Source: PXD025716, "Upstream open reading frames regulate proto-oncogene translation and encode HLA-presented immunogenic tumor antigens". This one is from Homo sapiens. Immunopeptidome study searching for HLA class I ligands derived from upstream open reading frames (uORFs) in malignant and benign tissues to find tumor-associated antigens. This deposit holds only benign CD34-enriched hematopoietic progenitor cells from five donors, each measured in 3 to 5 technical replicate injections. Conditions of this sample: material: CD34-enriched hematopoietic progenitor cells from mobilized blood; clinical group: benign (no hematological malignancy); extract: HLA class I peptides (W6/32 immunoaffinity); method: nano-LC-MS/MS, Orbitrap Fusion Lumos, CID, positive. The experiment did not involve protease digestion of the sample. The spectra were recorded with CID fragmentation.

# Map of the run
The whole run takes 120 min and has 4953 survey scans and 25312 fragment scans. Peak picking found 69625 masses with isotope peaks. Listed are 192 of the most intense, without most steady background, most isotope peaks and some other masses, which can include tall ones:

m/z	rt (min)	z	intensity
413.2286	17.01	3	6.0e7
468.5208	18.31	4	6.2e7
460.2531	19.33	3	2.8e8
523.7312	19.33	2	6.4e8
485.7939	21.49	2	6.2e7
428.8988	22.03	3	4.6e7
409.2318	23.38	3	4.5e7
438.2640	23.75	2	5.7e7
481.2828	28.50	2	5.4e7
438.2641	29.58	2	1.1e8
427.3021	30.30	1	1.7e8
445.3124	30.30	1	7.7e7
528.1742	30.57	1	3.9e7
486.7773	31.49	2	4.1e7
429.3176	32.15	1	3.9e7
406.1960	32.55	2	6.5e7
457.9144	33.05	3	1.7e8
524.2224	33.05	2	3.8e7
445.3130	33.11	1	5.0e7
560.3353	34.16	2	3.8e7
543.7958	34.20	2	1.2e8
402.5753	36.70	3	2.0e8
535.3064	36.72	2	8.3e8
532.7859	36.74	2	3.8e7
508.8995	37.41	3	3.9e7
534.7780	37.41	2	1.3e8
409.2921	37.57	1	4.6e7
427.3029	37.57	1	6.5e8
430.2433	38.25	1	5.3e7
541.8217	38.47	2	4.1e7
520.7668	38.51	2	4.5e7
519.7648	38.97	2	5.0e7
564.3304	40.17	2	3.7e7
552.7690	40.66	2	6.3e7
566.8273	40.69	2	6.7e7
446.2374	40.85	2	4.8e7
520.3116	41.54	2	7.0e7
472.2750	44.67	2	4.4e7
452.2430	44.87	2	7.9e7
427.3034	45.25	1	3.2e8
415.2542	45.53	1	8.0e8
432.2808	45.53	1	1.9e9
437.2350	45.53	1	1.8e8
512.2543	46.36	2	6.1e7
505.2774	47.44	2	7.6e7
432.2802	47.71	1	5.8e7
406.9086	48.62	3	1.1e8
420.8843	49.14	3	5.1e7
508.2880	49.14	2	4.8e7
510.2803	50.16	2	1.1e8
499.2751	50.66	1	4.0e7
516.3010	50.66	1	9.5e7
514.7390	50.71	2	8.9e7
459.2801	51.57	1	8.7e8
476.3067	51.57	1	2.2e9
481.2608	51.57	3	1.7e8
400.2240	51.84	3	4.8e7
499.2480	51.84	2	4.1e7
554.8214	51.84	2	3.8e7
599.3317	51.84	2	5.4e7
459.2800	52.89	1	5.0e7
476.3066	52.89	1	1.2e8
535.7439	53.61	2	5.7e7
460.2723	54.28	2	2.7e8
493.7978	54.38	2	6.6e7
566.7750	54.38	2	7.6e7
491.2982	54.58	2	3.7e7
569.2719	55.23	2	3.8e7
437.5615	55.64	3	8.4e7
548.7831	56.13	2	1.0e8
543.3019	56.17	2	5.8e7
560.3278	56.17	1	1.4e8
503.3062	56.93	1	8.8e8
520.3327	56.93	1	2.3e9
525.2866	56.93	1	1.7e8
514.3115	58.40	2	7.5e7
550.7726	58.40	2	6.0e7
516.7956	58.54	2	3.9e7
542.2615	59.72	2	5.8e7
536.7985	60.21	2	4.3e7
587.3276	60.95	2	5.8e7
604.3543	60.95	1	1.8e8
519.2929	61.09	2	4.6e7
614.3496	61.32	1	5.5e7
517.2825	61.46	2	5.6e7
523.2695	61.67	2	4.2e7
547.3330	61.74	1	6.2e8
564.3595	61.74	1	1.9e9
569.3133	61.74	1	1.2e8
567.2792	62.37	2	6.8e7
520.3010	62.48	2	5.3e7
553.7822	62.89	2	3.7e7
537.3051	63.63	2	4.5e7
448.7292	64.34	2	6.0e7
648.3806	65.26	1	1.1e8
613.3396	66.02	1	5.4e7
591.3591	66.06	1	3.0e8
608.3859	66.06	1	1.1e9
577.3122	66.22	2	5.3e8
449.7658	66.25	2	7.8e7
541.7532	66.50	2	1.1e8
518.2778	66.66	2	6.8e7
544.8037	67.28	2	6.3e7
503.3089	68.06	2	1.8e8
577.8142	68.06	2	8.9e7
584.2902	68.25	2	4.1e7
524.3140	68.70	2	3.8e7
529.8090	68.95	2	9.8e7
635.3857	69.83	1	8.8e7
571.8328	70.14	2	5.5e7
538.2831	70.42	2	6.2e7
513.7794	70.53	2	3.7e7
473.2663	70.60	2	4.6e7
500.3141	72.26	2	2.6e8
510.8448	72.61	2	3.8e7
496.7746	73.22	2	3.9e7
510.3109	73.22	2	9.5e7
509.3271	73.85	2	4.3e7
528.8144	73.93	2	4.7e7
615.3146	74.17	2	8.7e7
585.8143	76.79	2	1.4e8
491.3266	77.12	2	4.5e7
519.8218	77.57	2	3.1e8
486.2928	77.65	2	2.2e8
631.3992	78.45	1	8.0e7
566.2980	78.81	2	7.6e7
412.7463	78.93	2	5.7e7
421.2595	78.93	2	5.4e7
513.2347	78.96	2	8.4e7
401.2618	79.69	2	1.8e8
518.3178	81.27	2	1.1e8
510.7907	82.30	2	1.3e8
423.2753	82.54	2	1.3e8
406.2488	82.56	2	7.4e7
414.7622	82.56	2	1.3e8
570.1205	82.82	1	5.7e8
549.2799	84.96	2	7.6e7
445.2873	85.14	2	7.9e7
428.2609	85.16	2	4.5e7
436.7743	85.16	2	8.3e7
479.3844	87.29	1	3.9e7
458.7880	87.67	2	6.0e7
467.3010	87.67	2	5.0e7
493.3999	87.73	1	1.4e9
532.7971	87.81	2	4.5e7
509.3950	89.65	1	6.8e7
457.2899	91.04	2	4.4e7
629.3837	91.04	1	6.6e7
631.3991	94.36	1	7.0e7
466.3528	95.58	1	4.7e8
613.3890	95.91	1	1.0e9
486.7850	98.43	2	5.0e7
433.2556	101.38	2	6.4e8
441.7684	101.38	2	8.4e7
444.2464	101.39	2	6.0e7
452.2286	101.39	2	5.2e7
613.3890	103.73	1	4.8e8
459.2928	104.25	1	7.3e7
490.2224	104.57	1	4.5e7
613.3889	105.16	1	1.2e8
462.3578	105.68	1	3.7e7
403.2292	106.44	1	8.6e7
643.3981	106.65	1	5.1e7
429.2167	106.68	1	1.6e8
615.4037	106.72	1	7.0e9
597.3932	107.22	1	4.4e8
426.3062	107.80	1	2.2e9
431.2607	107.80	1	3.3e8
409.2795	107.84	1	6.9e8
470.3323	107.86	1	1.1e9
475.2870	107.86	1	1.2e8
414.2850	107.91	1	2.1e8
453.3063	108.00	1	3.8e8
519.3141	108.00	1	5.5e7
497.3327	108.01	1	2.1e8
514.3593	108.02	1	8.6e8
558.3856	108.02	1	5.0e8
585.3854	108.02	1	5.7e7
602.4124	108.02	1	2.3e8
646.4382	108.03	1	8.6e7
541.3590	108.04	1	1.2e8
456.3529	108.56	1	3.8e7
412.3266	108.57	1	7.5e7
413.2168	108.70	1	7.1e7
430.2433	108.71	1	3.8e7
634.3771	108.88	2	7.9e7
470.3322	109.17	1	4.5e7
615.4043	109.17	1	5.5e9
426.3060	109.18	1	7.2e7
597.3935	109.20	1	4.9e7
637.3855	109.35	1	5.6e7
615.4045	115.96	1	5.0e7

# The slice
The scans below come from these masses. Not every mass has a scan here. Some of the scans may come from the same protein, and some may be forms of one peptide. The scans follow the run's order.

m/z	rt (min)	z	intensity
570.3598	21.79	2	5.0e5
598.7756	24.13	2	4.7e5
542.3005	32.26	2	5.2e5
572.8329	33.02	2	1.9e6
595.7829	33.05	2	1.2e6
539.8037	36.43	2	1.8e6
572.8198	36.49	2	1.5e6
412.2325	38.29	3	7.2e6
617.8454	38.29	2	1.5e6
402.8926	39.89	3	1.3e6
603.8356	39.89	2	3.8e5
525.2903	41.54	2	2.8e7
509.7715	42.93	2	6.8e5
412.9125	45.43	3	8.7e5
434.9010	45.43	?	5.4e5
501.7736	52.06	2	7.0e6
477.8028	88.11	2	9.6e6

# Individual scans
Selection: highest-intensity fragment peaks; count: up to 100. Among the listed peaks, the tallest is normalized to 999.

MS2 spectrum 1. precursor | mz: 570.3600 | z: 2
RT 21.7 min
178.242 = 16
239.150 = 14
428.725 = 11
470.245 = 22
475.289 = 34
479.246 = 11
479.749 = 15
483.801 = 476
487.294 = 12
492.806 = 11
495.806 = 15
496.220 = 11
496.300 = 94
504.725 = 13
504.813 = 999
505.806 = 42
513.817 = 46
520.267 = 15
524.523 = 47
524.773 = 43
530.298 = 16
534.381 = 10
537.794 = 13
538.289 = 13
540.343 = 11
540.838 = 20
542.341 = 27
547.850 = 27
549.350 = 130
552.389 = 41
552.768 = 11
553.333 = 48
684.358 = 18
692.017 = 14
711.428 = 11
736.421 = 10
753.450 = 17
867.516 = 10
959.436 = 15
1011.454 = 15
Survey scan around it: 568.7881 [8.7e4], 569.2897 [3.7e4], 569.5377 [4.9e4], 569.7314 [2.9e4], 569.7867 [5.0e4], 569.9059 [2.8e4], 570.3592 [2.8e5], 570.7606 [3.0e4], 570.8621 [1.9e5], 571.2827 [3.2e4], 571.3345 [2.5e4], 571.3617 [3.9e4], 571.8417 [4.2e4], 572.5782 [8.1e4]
Sequences that fit: {"VRNNLRVRL": "90%"}
Protein: Transitional endoplasmic reticulum ATPase (VCP, P55072)
Fragment matches: 753.450 b6; 504.813 b8 2+; 867.516 y7-NH3; 239.150 b2-NH3; 736.421 b6-NH3; 495.806 b8-H2O 2+; 496.300 b8-NH3 2+

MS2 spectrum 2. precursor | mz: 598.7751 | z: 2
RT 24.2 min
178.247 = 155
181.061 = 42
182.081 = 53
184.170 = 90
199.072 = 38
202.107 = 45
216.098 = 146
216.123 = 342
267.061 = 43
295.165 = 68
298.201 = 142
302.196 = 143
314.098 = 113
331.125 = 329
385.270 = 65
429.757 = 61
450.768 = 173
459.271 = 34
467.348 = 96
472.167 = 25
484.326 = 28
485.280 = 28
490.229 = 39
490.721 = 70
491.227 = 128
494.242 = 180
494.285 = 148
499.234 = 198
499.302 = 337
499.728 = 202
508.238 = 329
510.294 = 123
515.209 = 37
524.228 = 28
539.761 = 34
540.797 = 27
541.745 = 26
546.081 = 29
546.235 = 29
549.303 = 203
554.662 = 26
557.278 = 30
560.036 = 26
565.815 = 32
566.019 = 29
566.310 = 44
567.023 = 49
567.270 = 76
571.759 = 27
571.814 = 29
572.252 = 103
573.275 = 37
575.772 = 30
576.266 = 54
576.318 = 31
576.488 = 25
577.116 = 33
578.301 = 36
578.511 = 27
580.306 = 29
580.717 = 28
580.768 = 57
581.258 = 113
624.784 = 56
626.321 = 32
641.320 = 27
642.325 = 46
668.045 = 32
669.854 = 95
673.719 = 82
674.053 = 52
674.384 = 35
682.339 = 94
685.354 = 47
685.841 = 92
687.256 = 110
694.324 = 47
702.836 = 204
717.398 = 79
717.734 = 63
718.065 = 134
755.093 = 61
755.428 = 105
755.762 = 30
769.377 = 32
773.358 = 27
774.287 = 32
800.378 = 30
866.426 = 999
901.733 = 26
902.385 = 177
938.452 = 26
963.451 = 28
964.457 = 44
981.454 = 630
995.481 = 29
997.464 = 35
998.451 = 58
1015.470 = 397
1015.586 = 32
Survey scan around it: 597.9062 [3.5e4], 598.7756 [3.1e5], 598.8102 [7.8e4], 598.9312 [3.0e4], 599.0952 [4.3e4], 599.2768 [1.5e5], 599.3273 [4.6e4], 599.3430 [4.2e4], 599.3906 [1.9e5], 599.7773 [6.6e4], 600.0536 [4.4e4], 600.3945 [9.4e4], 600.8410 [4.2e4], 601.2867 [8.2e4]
Sequences that fit: {"SQDPSGDSKLY": "99%"}
Protein: Transcriptional regulator Kaiso (ZBTB33, Q86T24)
Fragment matches: 182.081 y1; 295.165 y2; 510.294 y4; 682.339 y6; 769.377 y7; 866.426 y8; 981.454 y9; 491.227 y9 2+; 216.098 b2; 331.125 b3; 515.209 b5; 687.256 b7; 774.287 b8; 902.385 b9; 1015.470 b10; 508.238 b10 2+; 963.451 y9-H2O; 199.072 b2-NH3; 314.098 b3-NH3; 997.464 b10-H2O; 998.451 b10-NH3; 499.234 b10-H2O 2+; 499.728 b10-NH3 2+

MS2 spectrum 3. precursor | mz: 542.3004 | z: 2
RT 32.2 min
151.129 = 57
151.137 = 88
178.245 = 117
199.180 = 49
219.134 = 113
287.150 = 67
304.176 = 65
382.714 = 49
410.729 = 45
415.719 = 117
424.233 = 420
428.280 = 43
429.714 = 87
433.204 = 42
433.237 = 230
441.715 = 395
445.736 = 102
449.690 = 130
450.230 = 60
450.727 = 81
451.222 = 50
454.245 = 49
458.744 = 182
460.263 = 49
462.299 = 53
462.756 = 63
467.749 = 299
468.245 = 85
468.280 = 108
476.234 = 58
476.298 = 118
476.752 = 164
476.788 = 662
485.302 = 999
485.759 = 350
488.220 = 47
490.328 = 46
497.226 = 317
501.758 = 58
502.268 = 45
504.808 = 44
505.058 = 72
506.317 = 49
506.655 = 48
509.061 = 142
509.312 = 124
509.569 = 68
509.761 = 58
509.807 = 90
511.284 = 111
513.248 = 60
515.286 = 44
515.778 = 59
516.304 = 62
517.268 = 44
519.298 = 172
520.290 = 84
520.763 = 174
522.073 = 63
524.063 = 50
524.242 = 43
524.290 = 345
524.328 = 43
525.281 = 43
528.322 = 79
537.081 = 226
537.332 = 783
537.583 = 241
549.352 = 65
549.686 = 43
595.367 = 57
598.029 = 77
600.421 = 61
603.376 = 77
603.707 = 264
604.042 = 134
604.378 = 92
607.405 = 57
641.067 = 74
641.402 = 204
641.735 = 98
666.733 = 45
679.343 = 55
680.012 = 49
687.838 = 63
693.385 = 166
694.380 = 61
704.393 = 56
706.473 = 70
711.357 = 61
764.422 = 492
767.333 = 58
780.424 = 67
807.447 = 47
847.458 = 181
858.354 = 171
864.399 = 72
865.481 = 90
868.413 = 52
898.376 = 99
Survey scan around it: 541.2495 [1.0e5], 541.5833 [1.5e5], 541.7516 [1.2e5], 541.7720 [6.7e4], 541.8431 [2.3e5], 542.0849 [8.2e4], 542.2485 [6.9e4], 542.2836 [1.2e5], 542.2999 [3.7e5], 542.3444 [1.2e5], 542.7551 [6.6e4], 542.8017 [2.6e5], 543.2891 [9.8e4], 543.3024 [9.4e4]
Sequences that fit: {"FRKNFATSL": "99%"}
Protein: Annexin A5 (ANXA5, P08758)
Fragment matches: 219.134 y2; 780.424 y7; 304.176 b2; 693.385 b5; 764.422 b6; 382.714 b6 2+; 433.237 b7 2+; 476.752 b8 2+; 287.150 b2-NH3; 847.458 b7-H2O; 424.233 b7-H2O 2+; 467.749 b8-H2O 2+; 468.245 b8-NH3 2+

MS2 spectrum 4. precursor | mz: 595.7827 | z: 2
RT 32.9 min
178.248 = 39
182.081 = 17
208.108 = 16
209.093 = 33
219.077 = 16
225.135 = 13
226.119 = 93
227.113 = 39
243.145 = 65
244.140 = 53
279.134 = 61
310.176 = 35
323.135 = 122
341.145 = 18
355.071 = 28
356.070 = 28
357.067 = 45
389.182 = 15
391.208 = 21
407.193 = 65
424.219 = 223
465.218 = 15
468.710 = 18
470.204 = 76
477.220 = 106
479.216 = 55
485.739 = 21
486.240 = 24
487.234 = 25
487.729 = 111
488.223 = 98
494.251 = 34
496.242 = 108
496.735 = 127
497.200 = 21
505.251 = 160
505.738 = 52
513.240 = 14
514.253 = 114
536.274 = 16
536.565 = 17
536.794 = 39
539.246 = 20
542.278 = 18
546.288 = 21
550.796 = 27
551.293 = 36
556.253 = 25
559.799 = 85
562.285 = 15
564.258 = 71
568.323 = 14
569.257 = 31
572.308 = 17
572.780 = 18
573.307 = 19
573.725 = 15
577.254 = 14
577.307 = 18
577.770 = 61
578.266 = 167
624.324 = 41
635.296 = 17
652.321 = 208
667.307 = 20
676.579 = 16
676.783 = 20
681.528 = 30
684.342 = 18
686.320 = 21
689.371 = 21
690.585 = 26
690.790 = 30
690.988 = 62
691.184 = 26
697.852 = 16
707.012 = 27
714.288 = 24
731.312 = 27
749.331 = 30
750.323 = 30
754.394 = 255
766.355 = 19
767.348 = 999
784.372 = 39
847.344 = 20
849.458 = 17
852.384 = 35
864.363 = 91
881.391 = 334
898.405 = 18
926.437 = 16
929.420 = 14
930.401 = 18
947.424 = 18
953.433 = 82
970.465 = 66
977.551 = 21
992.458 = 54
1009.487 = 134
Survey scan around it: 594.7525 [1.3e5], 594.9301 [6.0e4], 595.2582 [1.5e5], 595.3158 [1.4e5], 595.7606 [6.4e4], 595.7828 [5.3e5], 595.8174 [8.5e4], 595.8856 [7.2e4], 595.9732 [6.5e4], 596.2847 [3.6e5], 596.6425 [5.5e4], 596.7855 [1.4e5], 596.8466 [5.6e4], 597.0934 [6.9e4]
Sequences that fit: {"SRFNFDNKY": "99%"}
Protein: Protein strawberry notch homolog 1 (SBNO1, A3KN83)
Fragment matches: 182.081 y1; 310.176 y2; 424.219 y3; 539.246 y4; 686.320 y5; 947.424 y7; 244.140 b2; 391.208 b3; 505.251 b4; 652.321 b5; 767.348 b6; 881.391 b7; 1009.487 b8; 407.193 y3-NH3; 929.420 y7-H2O; 930.401 y7-NH3; 227.113 b2-NH3; 488.223 b4-NH3; 635.296 b5-NH3; 749.331 b6-H2O; 750.323 b6-NH3; 864.363 b7-NH3; 992.458 b8-NH3; 496.242 b8-H2O 2+; 496.735 b8-NH3 2+; 624.324 a5; 243.145 internal-NK

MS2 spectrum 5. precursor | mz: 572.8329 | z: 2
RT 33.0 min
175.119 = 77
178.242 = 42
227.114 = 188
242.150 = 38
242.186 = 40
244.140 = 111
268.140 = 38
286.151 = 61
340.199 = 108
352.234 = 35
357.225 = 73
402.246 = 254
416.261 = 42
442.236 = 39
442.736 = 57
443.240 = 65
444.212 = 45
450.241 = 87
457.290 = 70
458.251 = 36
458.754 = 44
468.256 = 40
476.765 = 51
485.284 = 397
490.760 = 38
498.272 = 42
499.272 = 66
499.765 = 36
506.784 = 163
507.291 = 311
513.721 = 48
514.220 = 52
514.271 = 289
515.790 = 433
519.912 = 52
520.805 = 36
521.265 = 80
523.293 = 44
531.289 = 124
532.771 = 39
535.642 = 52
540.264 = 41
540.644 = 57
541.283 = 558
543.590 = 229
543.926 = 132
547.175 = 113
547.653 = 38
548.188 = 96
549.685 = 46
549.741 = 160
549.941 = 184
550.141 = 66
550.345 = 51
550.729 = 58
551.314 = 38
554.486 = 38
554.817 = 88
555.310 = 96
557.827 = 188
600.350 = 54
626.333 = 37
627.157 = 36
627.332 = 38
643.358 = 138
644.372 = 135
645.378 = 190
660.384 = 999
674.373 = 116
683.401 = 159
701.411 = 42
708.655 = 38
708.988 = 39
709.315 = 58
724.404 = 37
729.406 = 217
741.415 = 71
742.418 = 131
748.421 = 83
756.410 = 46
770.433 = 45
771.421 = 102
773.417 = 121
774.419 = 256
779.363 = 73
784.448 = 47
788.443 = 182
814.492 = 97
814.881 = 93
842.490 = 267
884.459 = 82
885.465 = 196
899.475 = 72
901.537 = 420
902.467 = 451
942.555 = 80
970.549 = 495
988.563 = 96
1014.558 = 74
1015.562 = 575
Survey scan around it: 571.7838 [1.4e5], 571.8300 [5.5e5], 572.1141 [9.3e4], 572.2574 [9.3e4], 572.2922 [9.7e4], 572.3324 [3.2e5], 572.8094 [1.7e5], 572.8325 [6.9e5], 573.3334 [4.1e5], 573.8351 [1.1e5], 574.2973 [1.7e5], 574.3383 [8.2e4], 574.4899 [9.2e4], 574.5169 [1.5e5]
Sequences that fit: {"SRLQPFLQR": "99%"}
Protein: Large proline-rich protein BAG6 (BAG6, P46379)
Fragment matches: 175.119 y1; 416.261 y3; 660.384 y5; 788.443 y6; 244.140 b2; 357.225 b3; 485.284 b4; 729.406 b6; 842.490 b7; 970.549 b8; 286.151 y2-NH3; 643.358 y5-NH3; 771.421 y6-NH3; 520.805 y8-NH3 2+; 227.114 b2-NH3; 340.199 b3-NH3; 468.256 b4-NH3; 457.290 a4; 701.411 a6; 814.492 a7; 942.555 a8
Likely also present: KLQELENRL (2+, m/z 571.83): 242.186 b2; 402.246 y3; 531.289 y4; 644.372 y5; 741.415 b6; 773.417 y6; 1014.558 y8

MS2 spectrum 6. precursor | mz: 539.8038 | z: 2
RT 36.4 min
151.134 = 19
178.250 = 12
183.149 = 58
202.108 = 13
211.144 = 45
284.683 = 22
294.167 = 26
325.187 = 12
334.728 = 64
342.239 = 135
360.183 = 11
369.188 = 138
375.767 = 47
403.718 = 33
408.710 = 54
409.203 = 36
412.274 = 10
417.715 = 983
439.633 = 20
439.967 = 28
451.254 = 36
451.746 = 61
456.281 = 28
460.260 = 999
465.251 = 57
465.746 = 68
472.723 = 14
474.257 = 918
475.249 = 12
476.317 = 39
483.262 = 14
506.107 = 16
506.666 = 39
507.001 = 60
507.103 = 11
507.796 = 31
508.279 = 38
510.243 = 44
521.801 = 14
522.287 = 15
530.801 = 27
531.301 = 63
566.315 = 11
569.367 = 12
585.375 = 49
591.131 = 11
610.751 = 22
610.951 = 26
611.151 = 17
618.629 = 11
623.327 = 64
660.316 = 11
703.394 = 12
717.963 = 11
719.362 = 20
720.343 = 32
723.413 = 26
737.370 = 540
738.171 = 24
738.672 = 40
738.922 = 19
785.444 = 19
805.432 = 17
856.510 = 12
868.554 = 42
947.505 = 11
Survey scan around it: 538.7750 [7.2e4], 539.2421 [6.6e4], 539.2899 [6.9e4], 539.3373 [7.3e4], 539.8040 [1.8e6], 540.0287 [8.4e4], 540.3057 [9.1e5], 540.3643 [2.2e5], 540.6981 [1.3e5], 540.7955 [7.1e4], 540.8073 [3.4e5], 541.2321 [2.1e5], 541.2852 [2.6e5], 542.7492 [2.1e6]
Sequences that fit: {"HRTDLNPIL": "99%"}
Protein: Cyclic AMP-responsive element-binding protein 5 (CREB5, Q02930)
Fragment matches: 342.239 y3; 456.281 y4; 569.367 y5; 785.444 y7; 294.167 b2; 510.243 b4; 623.327 b5; 737.370 b6; 369.188 b6 2+; 417.715 b7 2+; 947.505 b8; 474.257 b8 2+; 719.362 b6-H2O; 720.343 b6-NH3; 360.183 b6-H2O 2+; 408.710 b7-H2O 2+; 409.203 b7-NH3 2+; 465.251 b8-H2O 2+; 465.746 b8-NH3 2+; 530.801 p-H2O 2+; 183.149 internal-PI-CO; 211.144 internal-PI; 325.187 internal-LNP

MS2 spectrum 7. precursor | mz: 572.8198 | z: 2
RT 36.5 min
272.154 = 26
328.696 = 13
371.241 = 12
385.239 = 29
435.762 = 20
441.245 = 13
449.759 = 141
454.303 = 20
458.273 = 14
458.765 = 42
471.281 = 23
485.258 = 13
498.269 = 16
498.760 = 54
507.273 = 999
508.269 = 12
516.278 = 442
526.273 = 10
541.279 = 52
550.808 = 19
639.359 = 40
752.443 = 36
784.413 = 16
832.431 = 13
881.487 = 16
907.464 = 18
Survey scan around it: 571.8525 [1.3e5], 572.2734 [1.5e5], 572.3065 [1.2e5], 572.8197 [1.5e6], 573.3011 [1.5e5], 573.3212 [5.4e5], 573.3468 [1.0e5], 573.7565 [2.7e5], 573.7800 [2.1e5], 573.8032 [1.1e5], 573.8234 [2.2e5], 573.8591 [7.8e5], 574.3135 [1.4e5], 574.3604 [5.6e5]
Sequences that fit: {"RRTEIIEDL": "99%"}
Protein: Transportin-3 (TNPO3, Q9Y5L0)
Fragment matches: 832.431 y7; 272.154 b4 2+; 328.696 b5 2+; 385.239 b6 2+; 449.759 b7 2+; 507.273 b8 2+; 526.273 b4-NH3; 639.359 b5-NH3; 752.443 b6-NH3; 881.487 b7-NH3; 441.245 b7-NH3 2+; 498.269 b8-H2O 2+; 498.760 b8-NH3 2+; 485.258 internal-EIIE

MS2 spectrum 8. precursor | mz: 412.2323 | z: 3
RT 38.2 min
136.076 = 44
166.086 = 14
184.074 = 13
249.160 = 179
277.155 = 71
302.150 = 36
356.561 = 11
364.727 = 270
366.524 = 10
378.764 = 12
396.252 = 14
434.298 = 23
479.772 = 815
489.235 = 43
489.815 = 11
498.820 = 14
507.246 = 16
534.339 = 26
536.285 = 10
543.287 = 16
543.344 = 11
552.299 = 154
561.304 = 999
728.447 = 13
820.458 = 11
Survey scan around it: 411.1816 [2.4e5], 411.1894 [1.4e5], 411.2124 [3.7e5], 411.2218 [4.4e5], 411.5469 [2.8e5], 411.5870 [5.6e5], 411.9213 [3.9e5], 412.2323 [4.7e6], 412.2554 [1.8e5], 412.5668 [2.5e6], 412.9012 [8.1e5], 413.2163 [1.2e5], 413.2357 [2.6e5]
Sequences that fit: {"IYTEAKKVPW": "90%"}
Protein: Histone H1.10 (H1-10, Q92522)
Fragment matches: 302.150 y2; 728.447 y6; 364.727 y6 2+; 479.772 y8 2+; 561.304 y9 2+; 277.155 b2; 507.246 b4; 552.299 y9-H2O 2+; 489.235 b4-H2O; 249.160 a2; 136.076 immonium Y

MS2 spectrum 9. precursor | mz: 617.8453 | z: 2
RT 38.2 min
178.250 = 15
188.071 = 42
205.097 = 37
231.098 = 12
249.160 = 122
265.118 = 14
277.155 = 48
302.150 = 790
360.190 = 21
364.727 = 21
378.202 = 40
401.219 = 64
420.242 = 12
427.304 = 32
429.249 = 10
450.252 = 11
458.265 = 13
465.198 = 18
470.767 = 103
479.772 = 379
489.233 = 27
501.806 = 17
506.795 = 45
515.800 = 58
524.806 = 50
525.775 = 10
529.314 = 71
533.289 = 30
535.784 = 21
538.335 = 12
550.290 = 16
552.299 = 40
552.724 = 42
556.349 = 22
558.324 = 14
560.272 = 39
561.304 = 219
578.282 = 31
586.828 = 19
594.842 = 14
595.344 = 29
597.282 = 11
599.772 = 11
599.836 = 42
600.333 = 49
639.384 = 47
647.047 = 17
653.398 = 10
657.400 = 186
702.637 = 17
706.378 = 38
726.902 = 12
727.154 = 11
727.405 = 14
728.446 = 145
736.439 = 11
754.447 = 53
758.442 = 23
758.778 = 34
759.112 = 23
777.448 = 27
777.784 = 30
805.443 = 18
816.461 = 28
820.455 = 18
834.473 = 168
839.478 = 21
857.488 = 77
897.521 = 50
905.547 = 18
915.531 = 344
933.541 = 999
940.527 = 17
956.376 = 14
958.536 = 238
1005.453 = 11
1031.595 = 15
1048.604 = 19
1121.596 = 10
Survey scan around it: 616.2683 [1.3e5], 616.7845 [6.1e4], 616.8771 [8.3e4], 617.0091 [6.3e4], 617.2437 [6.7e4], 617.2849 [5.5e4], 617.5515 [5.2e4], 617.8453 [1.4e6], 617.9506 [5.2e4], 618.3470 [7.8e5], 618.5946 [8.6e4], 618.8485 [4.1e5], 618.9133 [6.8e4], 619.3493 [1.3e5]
The same neutral mass as scan 8, at another charge and at about the same time. Recurring here: that scan's b2, y2, y6, y6 2+, y8 2+ and y9 2+.
Sequences that fit: {"IYTEAKKVPW": "99%"}
Protein: Histone H1.10 (H1-10, Q92522)
Fragment matches: 205.097 y1; 302.150 y2; 401.219 y3; 529.314 y4; 728.446 y6; 364.727 y6 2+; 857.488 y7; 429.249 y7 2+; 958.536 y8; 479.772 y8 2+; 1121.596 y9; 561.304 y9 2+; 277.155 b2; 378.202 b3; 578.282 b5; 706.378 b6; 834.473 b7; 933.541 b8; 515.800 b9 2+; 839.478 y7-H2O; 420.242 y7-H2O 2+; 940.527 y8-H2O; 470.767 y8-H2O 2+; 552.299 y9-H2O 2+; 360.190 b3-H2O; 489.233 b4-H2O; 560.272 b5-H2O; 816.461 b7-H2O; 915.531 b8-H2O; 458.265 b8-H2O 2+; 506.795 b9-H2O 2+; 249.160 a2; 550.290 a5; 905.547 a8; 231.098 internal-TE; 265.118 internal-YT; 427.304 internal-AKKV; 465.198 internal-YTEA

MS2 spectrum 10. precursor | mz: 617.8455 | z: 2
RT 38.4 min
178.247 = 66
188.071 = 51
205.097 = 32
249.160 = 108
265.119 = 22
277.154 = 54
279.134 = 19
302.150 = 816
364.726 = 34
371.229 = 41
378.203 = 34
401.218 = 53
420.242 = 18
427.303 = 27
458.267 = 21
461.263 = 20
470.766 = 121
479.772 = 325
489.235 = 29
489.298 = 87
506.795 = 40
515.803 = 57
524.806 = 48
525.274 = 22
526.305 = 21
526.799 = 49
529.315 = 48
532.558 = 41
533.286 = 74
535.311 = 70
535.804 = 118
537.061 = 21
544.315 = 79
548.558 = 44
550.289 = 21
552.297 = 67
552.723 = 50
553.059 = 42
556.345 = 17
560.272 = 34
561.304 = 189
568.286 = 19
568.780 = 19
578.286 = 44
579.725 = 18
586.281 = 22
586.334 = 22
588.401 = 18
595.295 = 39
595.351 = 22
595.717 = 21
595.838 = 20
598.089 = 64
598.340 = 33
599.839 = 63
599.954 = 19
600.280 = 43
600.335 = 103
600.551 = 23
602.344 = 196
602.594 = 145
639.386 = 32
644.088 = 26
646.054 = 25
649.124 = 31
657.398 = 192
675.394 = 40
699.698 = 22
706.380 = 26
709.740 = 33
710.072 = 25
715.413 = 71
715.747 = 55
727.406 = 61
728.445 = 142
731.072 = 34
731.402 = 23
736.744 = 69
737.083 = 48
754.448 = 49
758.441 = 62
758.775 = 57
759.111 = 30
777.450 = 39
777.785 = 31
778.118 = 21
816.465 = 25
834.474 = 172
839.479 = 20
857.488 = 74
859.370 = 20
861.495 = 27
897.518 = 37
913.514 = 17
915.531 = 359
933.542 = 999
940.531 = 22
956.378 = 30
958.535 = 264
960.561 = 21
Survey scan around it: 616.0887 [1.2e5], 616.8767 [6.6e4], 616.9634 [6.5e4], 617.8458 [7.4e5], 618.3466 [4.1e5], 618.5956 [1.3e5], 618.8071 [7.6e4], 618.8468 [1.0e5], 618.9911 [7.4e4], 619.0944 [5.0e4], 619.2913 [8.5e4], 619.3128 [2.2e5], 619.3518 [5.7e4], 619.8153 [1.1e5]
Same precursor as scan 9 and at about the same time. The peaks in common include that scan's y3, y4, y6, y6 2+, y7, y8, y8 2+ and y9 2+.
Sequences that fit: {"IYTEAKKVPW": "99%"}
Protein: Histone H1.10 (H1-10, Q92522)
Fragment matches: 205.097 y1; 302.150 y2; 401.218 y3; 529.315 y4; 728.445 y6; 364.726 y6 2+; 857.488 y7; 958.535 y8; 479.772 y8 2+; 561.304 y9 2+; 277.154 b2; 378.203 b3; 578.286 b5; 706.380 b6; 834.474 b7; 933.542 b8; 515.803 b9 2+; 839.479 y7-H2O; 420.242 y7-H2O 2+; 940.531 y8-H2O; 470.766 y8-H2O 2+; 552.297 y9-H2O 2+; 489.235 b4-H2O; 560.272 b5-H2O; 816.465 b7-H2O; 915.531 b8-H2O; 458.267 b8-H2O 2+; 506.795 b9-H2O 2+; 249.160 a2; 550.289 a5; 265.119 internal-YT; 427.303 internal-AKKV

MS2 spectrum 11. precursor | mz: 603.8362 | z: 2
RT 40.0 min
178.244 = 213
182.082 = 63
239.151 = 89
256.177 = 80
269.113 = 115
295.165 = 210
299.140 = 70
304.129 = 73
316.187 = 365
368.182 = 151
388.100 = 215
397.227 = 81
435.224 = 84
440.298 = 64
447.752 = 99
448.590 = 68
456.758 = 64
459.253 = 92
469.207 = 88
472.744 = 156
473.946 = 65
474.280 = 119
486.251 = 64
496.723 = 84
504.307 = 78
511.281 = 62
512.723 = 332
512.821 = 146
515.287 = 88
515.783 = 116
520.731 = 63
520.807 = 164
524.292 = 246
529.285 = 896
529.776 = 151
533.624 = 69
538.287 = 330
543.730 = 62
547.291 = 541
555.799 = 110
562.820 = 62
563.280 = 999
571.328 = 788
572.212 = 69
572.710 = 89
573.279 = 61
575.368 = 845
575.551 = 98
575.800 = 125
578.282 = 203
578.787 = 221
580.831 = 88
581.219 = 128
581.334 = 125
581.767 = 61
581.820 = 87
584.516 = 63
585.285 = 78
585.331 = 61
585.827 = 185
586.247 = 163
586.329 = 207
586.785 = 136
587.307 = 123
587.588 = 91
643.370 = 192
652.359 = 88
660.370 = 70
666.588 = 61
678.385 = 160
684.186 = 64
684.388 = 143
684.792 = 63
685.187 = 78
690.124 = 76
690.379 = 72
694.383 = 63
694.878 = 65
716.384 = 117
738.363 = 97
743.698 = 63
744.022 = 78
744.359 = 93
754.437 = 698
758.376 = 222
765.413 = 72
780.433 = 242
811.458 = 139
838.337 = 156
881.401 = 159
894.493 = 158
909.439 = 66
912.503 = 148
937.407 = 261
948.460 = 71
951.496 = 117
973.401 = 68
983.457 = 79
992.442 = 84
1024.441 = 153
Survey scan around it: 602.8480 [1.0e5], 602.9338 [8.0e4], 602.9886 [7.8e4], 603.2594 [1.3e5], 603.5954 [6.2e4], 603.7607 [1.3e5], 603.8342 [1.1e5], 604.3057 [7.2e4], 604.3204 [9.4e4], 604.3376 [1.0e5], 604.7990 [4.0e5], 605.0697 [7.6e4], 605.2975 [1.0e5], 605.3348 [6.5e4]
Sequences that fit: {"VRWSPKGTYL": "99%"}
Protein: Eukaryotic translation initiation factor 3 subunit B (EIF3B, P55884)
Fragment matches: 295.165 y2; 581.334 y5; 678.385 y6; 765.413 y7; 951.496 y8; 256.177 b2; 529.285 b4; 754.437 b6; 811.458 b7; 912.503 b8; 456.758 b8 2+; 538.287 b9 2+; 435.224 y4-H2O; 660.370 y6-H2O; 239.151 b2-NH3; 511.281 b4-H2O; 397.227 b7-H2O 2+; 894.493 b8-H2O; 447.752 b8-H2O 2+; 529.776 b9-NH3 2+; 547.291 internal-PKGTY

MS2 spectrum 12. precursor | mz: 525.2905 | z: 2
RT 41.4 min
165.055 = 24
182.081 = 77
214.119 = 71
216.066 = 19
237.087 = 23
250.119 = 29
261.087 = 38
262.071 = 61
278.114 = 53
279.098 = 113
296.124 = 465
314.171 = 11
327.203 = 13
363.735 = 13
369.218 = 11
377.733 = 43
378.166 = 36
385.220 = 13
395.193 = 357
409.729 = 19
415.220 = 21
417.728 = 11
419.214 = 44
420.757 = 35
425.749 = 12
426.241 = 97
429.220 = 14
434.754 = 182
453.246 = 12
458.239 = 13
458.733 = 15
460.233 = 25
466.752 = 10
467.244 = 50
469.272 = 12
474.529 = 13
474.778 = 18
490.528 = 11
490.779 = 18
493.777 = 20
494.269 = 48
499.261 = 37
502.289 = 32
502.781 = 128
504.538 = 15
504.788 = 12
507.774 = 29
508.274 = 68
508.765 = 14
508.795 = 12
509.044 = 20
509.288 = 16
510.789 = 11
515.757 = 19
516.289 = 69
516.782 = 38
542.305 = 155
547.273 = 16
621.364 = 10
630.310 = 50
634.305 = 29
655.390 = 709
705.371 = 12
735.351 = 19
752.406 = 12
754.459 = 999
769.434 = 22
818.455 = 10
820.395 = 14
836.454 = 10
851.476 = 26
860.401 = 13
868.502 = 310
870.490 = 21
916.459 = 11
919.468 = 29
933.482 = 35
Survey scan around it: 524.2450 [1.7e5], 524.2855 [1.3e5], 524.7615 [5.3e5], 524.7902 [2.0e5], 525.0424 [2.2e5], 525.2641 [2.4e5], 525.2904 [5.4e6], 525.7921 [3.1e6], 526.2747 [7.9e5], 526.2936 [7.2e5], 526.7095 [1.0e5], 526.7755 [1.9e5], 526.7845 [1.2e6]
Sequences that fit: {"GRTNLIVNY": "99%"}
Protein: ELAV-like protein 1 (ELAVL1, Q15717)
Fragment matches: 182.081 y1; 296.124 y2; 395.193 y3; 508.274 y4; 621.364 y5; 836.454 y7; 429.220 b4; 542.305 b5; 655.390 b6; 754.459 b7; 377.733 b7 2+; 868.502 b8; 434.754 b8 2+; 278.114 y2-H2O; 279.098 y2-NH3; 378.166 y3-NH3; 369.218 b7-NH3 2+; 851.476 b8-NH3; 425.749 b8-H2O 2+; 426.241 b8-NH3 2+; 516.289 p-H2O 2+; 516.782 p-NH3 2+; 214.119 internal-VN; 327.203 internal-IVN

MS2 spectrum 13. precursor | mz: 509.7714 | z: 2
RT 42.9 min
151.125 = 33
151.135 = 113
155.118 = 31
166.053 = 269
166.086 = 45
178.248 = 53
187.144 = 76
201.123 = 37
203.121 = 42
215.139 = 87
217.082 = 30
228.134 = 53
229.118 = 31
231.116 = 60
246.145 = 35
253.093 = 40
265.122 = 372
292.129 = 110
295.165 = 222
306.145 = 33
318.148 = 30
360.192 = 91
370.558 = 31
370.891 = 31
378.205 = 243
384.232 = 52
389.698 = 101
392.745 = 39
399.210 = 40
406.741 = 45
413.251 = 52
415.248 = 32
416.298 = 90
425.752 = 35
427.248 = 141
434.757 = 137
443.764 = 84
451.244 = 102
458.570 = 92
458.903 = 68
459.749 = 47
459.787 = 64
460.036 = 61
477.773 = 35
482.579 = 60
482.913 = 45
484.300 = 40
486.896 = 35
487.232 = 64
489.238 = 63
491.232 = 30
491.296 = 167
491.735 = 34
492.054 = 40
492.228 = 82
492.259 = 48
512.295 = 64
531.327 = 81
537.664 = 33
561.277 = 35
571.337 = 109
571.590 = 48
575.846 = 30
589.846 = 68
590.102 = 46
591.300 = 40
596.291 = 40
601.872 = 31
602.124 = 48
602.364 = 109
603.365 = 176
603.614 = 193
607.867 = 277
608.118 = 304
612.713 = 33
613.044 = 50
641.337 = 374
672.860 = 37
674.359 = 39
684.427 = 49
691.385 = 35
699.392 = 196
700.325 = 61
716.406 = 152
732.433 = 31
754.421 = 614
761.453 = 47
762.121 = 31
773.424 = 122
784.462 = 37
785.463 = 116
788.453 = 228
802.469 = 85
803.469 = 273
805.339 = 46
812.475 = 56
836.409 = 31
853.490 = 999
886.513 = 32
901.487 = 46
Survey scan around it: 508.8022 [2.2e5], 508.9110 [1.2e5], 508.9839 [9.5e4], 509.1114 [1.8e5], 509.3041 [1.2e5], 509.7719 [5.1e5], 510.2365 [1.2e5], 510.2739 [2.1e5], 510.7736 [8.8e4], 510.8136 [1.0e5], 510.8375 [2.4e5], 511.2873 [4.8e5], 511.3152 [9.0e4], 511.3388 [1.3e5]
Sequences that fit: {"GRNALEIVM(ox)": "99%"}
Protein: Protein strawberry notch homolog 1 (SBNO1, A3KN83)
Fragment matches: 166.053 y1; 265.122 y2; 378.205 y3; 399.210 b4; 512.295 b5; 641.337 b6; 754.421 b7; 853.490 b8; 427.248 b8 2+; 201.123 y2-CH4SO; 489.238 y4-H2O; 484.300 a5; 477.773 p-CH4SO 2+

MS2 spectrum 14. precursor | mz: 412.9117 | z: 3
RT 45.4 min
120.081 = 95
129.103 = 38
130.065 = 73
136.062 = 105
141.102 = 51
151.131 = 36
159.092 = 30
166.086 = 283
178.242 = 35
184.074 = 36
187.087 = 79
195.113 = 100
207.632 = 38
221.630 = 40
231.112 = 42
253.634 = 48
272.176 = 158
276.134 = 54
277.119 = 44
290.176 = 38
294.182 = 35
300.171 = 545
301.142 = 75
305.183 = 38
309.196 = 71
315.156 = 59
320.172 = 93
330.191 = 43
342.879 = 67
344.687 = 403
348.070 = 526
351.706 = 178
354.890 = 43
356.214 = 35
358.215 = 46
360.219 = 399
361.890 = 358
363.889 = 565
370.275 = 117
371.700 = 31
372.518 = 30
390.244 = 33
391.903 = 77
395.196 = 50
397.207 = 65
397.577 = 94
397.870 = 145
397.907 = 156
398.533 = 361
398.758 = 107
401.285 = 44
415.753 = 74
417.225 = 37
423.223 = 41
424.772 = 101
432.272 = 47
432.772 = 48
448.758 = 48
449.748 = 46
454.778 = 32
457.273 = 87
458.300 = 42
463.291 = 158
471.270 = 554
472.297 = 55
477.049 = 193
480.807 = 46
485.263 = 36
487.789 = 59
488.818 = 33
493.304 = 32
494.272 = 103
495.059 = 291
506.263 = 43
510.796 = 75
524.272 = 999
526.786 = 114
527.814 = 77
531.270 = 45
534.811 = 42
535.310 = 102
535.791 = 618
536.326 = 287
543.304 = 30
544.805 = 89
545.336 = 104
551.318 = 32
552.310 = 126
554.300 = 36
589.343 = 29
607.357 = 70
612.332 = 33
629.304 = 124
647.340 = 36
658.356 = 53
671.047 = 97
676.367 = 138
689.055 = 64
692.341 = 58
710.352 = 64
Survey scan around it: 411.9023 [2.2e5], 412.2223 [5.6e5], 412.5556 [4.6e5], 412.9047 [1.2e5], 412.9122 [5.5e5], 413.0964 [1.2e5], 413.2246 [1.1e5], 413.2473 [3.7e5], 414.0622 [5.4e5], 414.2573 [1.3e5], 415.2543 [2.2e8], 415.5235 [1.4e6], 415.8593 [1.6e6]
Sequences that fit: {"RREIFKLQF": "90%"}
Protein: ATPase family gene 2 protein homolog A (AFG2A, Q8NB90)
Fragment matches: 166.086 y1; 221.630 b3 2+; 351.706 b5 2+; 415.753 b6 2+; 472.297 b7 2+; 536.326 b8 2+; 276.134 y2-H2O; 277.119 y2-NH3; 463.291 b7-H2O 2+; 527.814 b8-NH3 2+; 120.081 immonium F

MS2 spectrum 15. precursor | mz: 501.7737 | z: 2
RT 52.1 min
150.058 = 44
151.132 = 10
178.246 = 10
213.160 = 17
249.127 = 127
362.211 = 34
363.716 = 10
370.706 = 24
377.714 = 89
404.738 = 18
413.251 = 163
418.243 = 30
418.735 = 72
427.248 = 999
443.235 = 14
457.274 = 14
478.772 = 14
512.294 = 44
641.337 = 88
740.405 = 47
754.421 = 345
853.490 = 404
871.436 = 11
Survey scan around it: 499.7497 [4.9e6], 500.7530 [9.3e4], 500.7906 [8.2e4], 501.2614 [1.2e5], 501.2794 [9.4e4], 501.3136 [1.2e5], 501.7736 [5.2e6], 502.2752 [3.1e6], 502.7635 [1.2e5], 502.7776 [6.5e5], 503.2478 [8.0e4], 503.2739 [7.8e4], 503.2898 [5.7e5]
Compared with scan 13, this peptide measures about 16.00 Da lighter. The peaks in common include that scan's b5, b6, b7, b8 and b8 2+. Moved by the same mass: scan 13's y1 to 150.058, y2 to 249.127, y3 to 362.211.
Sequences that fit: {"GRNALEIVM": "99%"}
Protein: Protein strawberry notch homolog 1 (SBNO1, A3KN83)
Fragment matches: 150.058 y1; 249.127 y2; 362.211 y3; 512.294 b5; 641.337 b6; 754.421 b7; 377.714 b7 2+; 853.490 b8; 427.248 b8 2+; 418.243 b8-H2O 2+; 418.735 b8-NH3 2+; 213.160 internal-IV

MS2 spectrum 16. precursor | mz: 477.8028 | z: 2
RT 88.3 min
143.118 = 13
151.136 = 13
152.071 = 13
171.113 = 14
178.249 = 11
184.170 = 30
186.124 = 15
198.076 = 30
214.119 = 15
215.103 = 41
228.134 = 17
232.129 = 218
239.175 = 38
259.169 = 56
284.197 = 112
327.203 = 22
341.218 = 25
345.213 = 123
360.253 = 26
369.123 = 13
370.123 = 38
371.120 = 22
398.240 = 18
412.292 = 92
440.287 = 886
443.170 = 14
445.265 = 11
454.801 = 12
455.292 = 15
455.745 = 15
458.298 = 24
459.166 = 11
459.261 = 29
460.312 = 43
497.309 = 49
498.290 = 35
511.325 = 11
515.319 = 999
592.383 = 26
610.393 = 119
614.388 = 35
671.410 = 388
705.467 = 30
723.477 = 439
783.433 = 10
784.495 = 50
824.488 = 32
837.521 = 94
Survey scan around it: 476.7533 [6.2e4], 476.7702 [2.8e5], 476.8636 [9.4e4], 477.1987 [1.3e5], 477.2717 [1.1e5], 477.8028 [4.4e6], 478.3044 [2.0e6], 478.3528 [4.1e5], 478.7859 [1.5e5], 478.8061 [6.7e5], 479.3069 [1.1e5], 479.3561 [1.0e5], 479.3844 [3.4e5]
Sequences that fit: {"GLIGVGLINV": "99%"}
Protein: Protein strawberry notch homolog 1 (SBNO1, A3KN83)
Fragment matches: 232.129 y2; 345.213 y3; 458.298 y4; 515.319 y5; 614.388 y6; 671.410 y7; 784.495 y8; 171.113 b2; 284.197 b3; 341.218 b4; 440.287 b5; 497.309 b6; 610.393 b7; 723.477 b8; 837.521 b9; 214.119 y2-H2O; 215.103 y2-NH3; 327.203 y3-H2O; 498.290 y5-NH3; 592.383 b7-H2O; 705.467 b8-H2O; 143.118 a2; 412.292 a5; 228.134 internal-IN; 398.240 internal-GLIN

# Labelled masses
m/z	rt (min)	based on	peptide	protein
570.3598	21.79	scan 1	VRNNLRVRL	VCP
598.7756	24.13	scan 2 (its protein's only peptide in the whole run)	SQDPSGDSKLY	ZBTB33 (rests on one peptide)
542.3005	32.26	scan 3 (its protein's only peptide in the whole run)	FRKNFATSL	ANXA5 (rests on one peptide)
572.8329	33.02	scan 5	SRLQPFLQR	BAG6
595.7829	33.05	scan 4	SRFNFDNKY	SBNO1
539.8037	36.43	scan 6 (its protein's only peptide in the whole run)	HRTDLNPIL	CREB5 (rests on one peptide)
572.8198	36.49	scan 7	RRTEIIEDL	TNPO3
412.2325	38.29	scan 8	IYTEAKKVPW	H1-10
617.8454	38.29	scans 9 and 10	IYTEAKKVPW	H1-10
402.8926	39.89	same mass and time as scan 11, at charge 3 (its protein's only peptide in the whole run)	VRWSPKGTYL	EIF3B (rests on one peptide)
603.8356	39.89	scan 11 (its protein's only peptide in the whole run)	VRWSPKGTYL	EIF3B (rests on one peptide)
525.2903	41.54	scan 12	GRTNLIVNY	ELAVL1
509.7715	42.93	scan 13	GRNALEIVM(ox)	SBNO1
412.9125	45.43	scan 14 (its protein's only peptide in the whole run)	RREIFKLQF	AFG2A (rests on one peptide)
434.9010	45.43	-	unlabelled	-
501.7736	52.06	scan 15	GRNALEIVM	SBNO1
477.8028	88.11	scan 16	GLIGVGLINV	SBNO1

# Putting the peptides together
- Scans 4, 13, 15 and 16: 3 peptides of Protein strawberry notch homolog 1 (SBNO1, A3KN83). These scans cover residues 1033-1050 and 1078-1087 of its 1393 residues.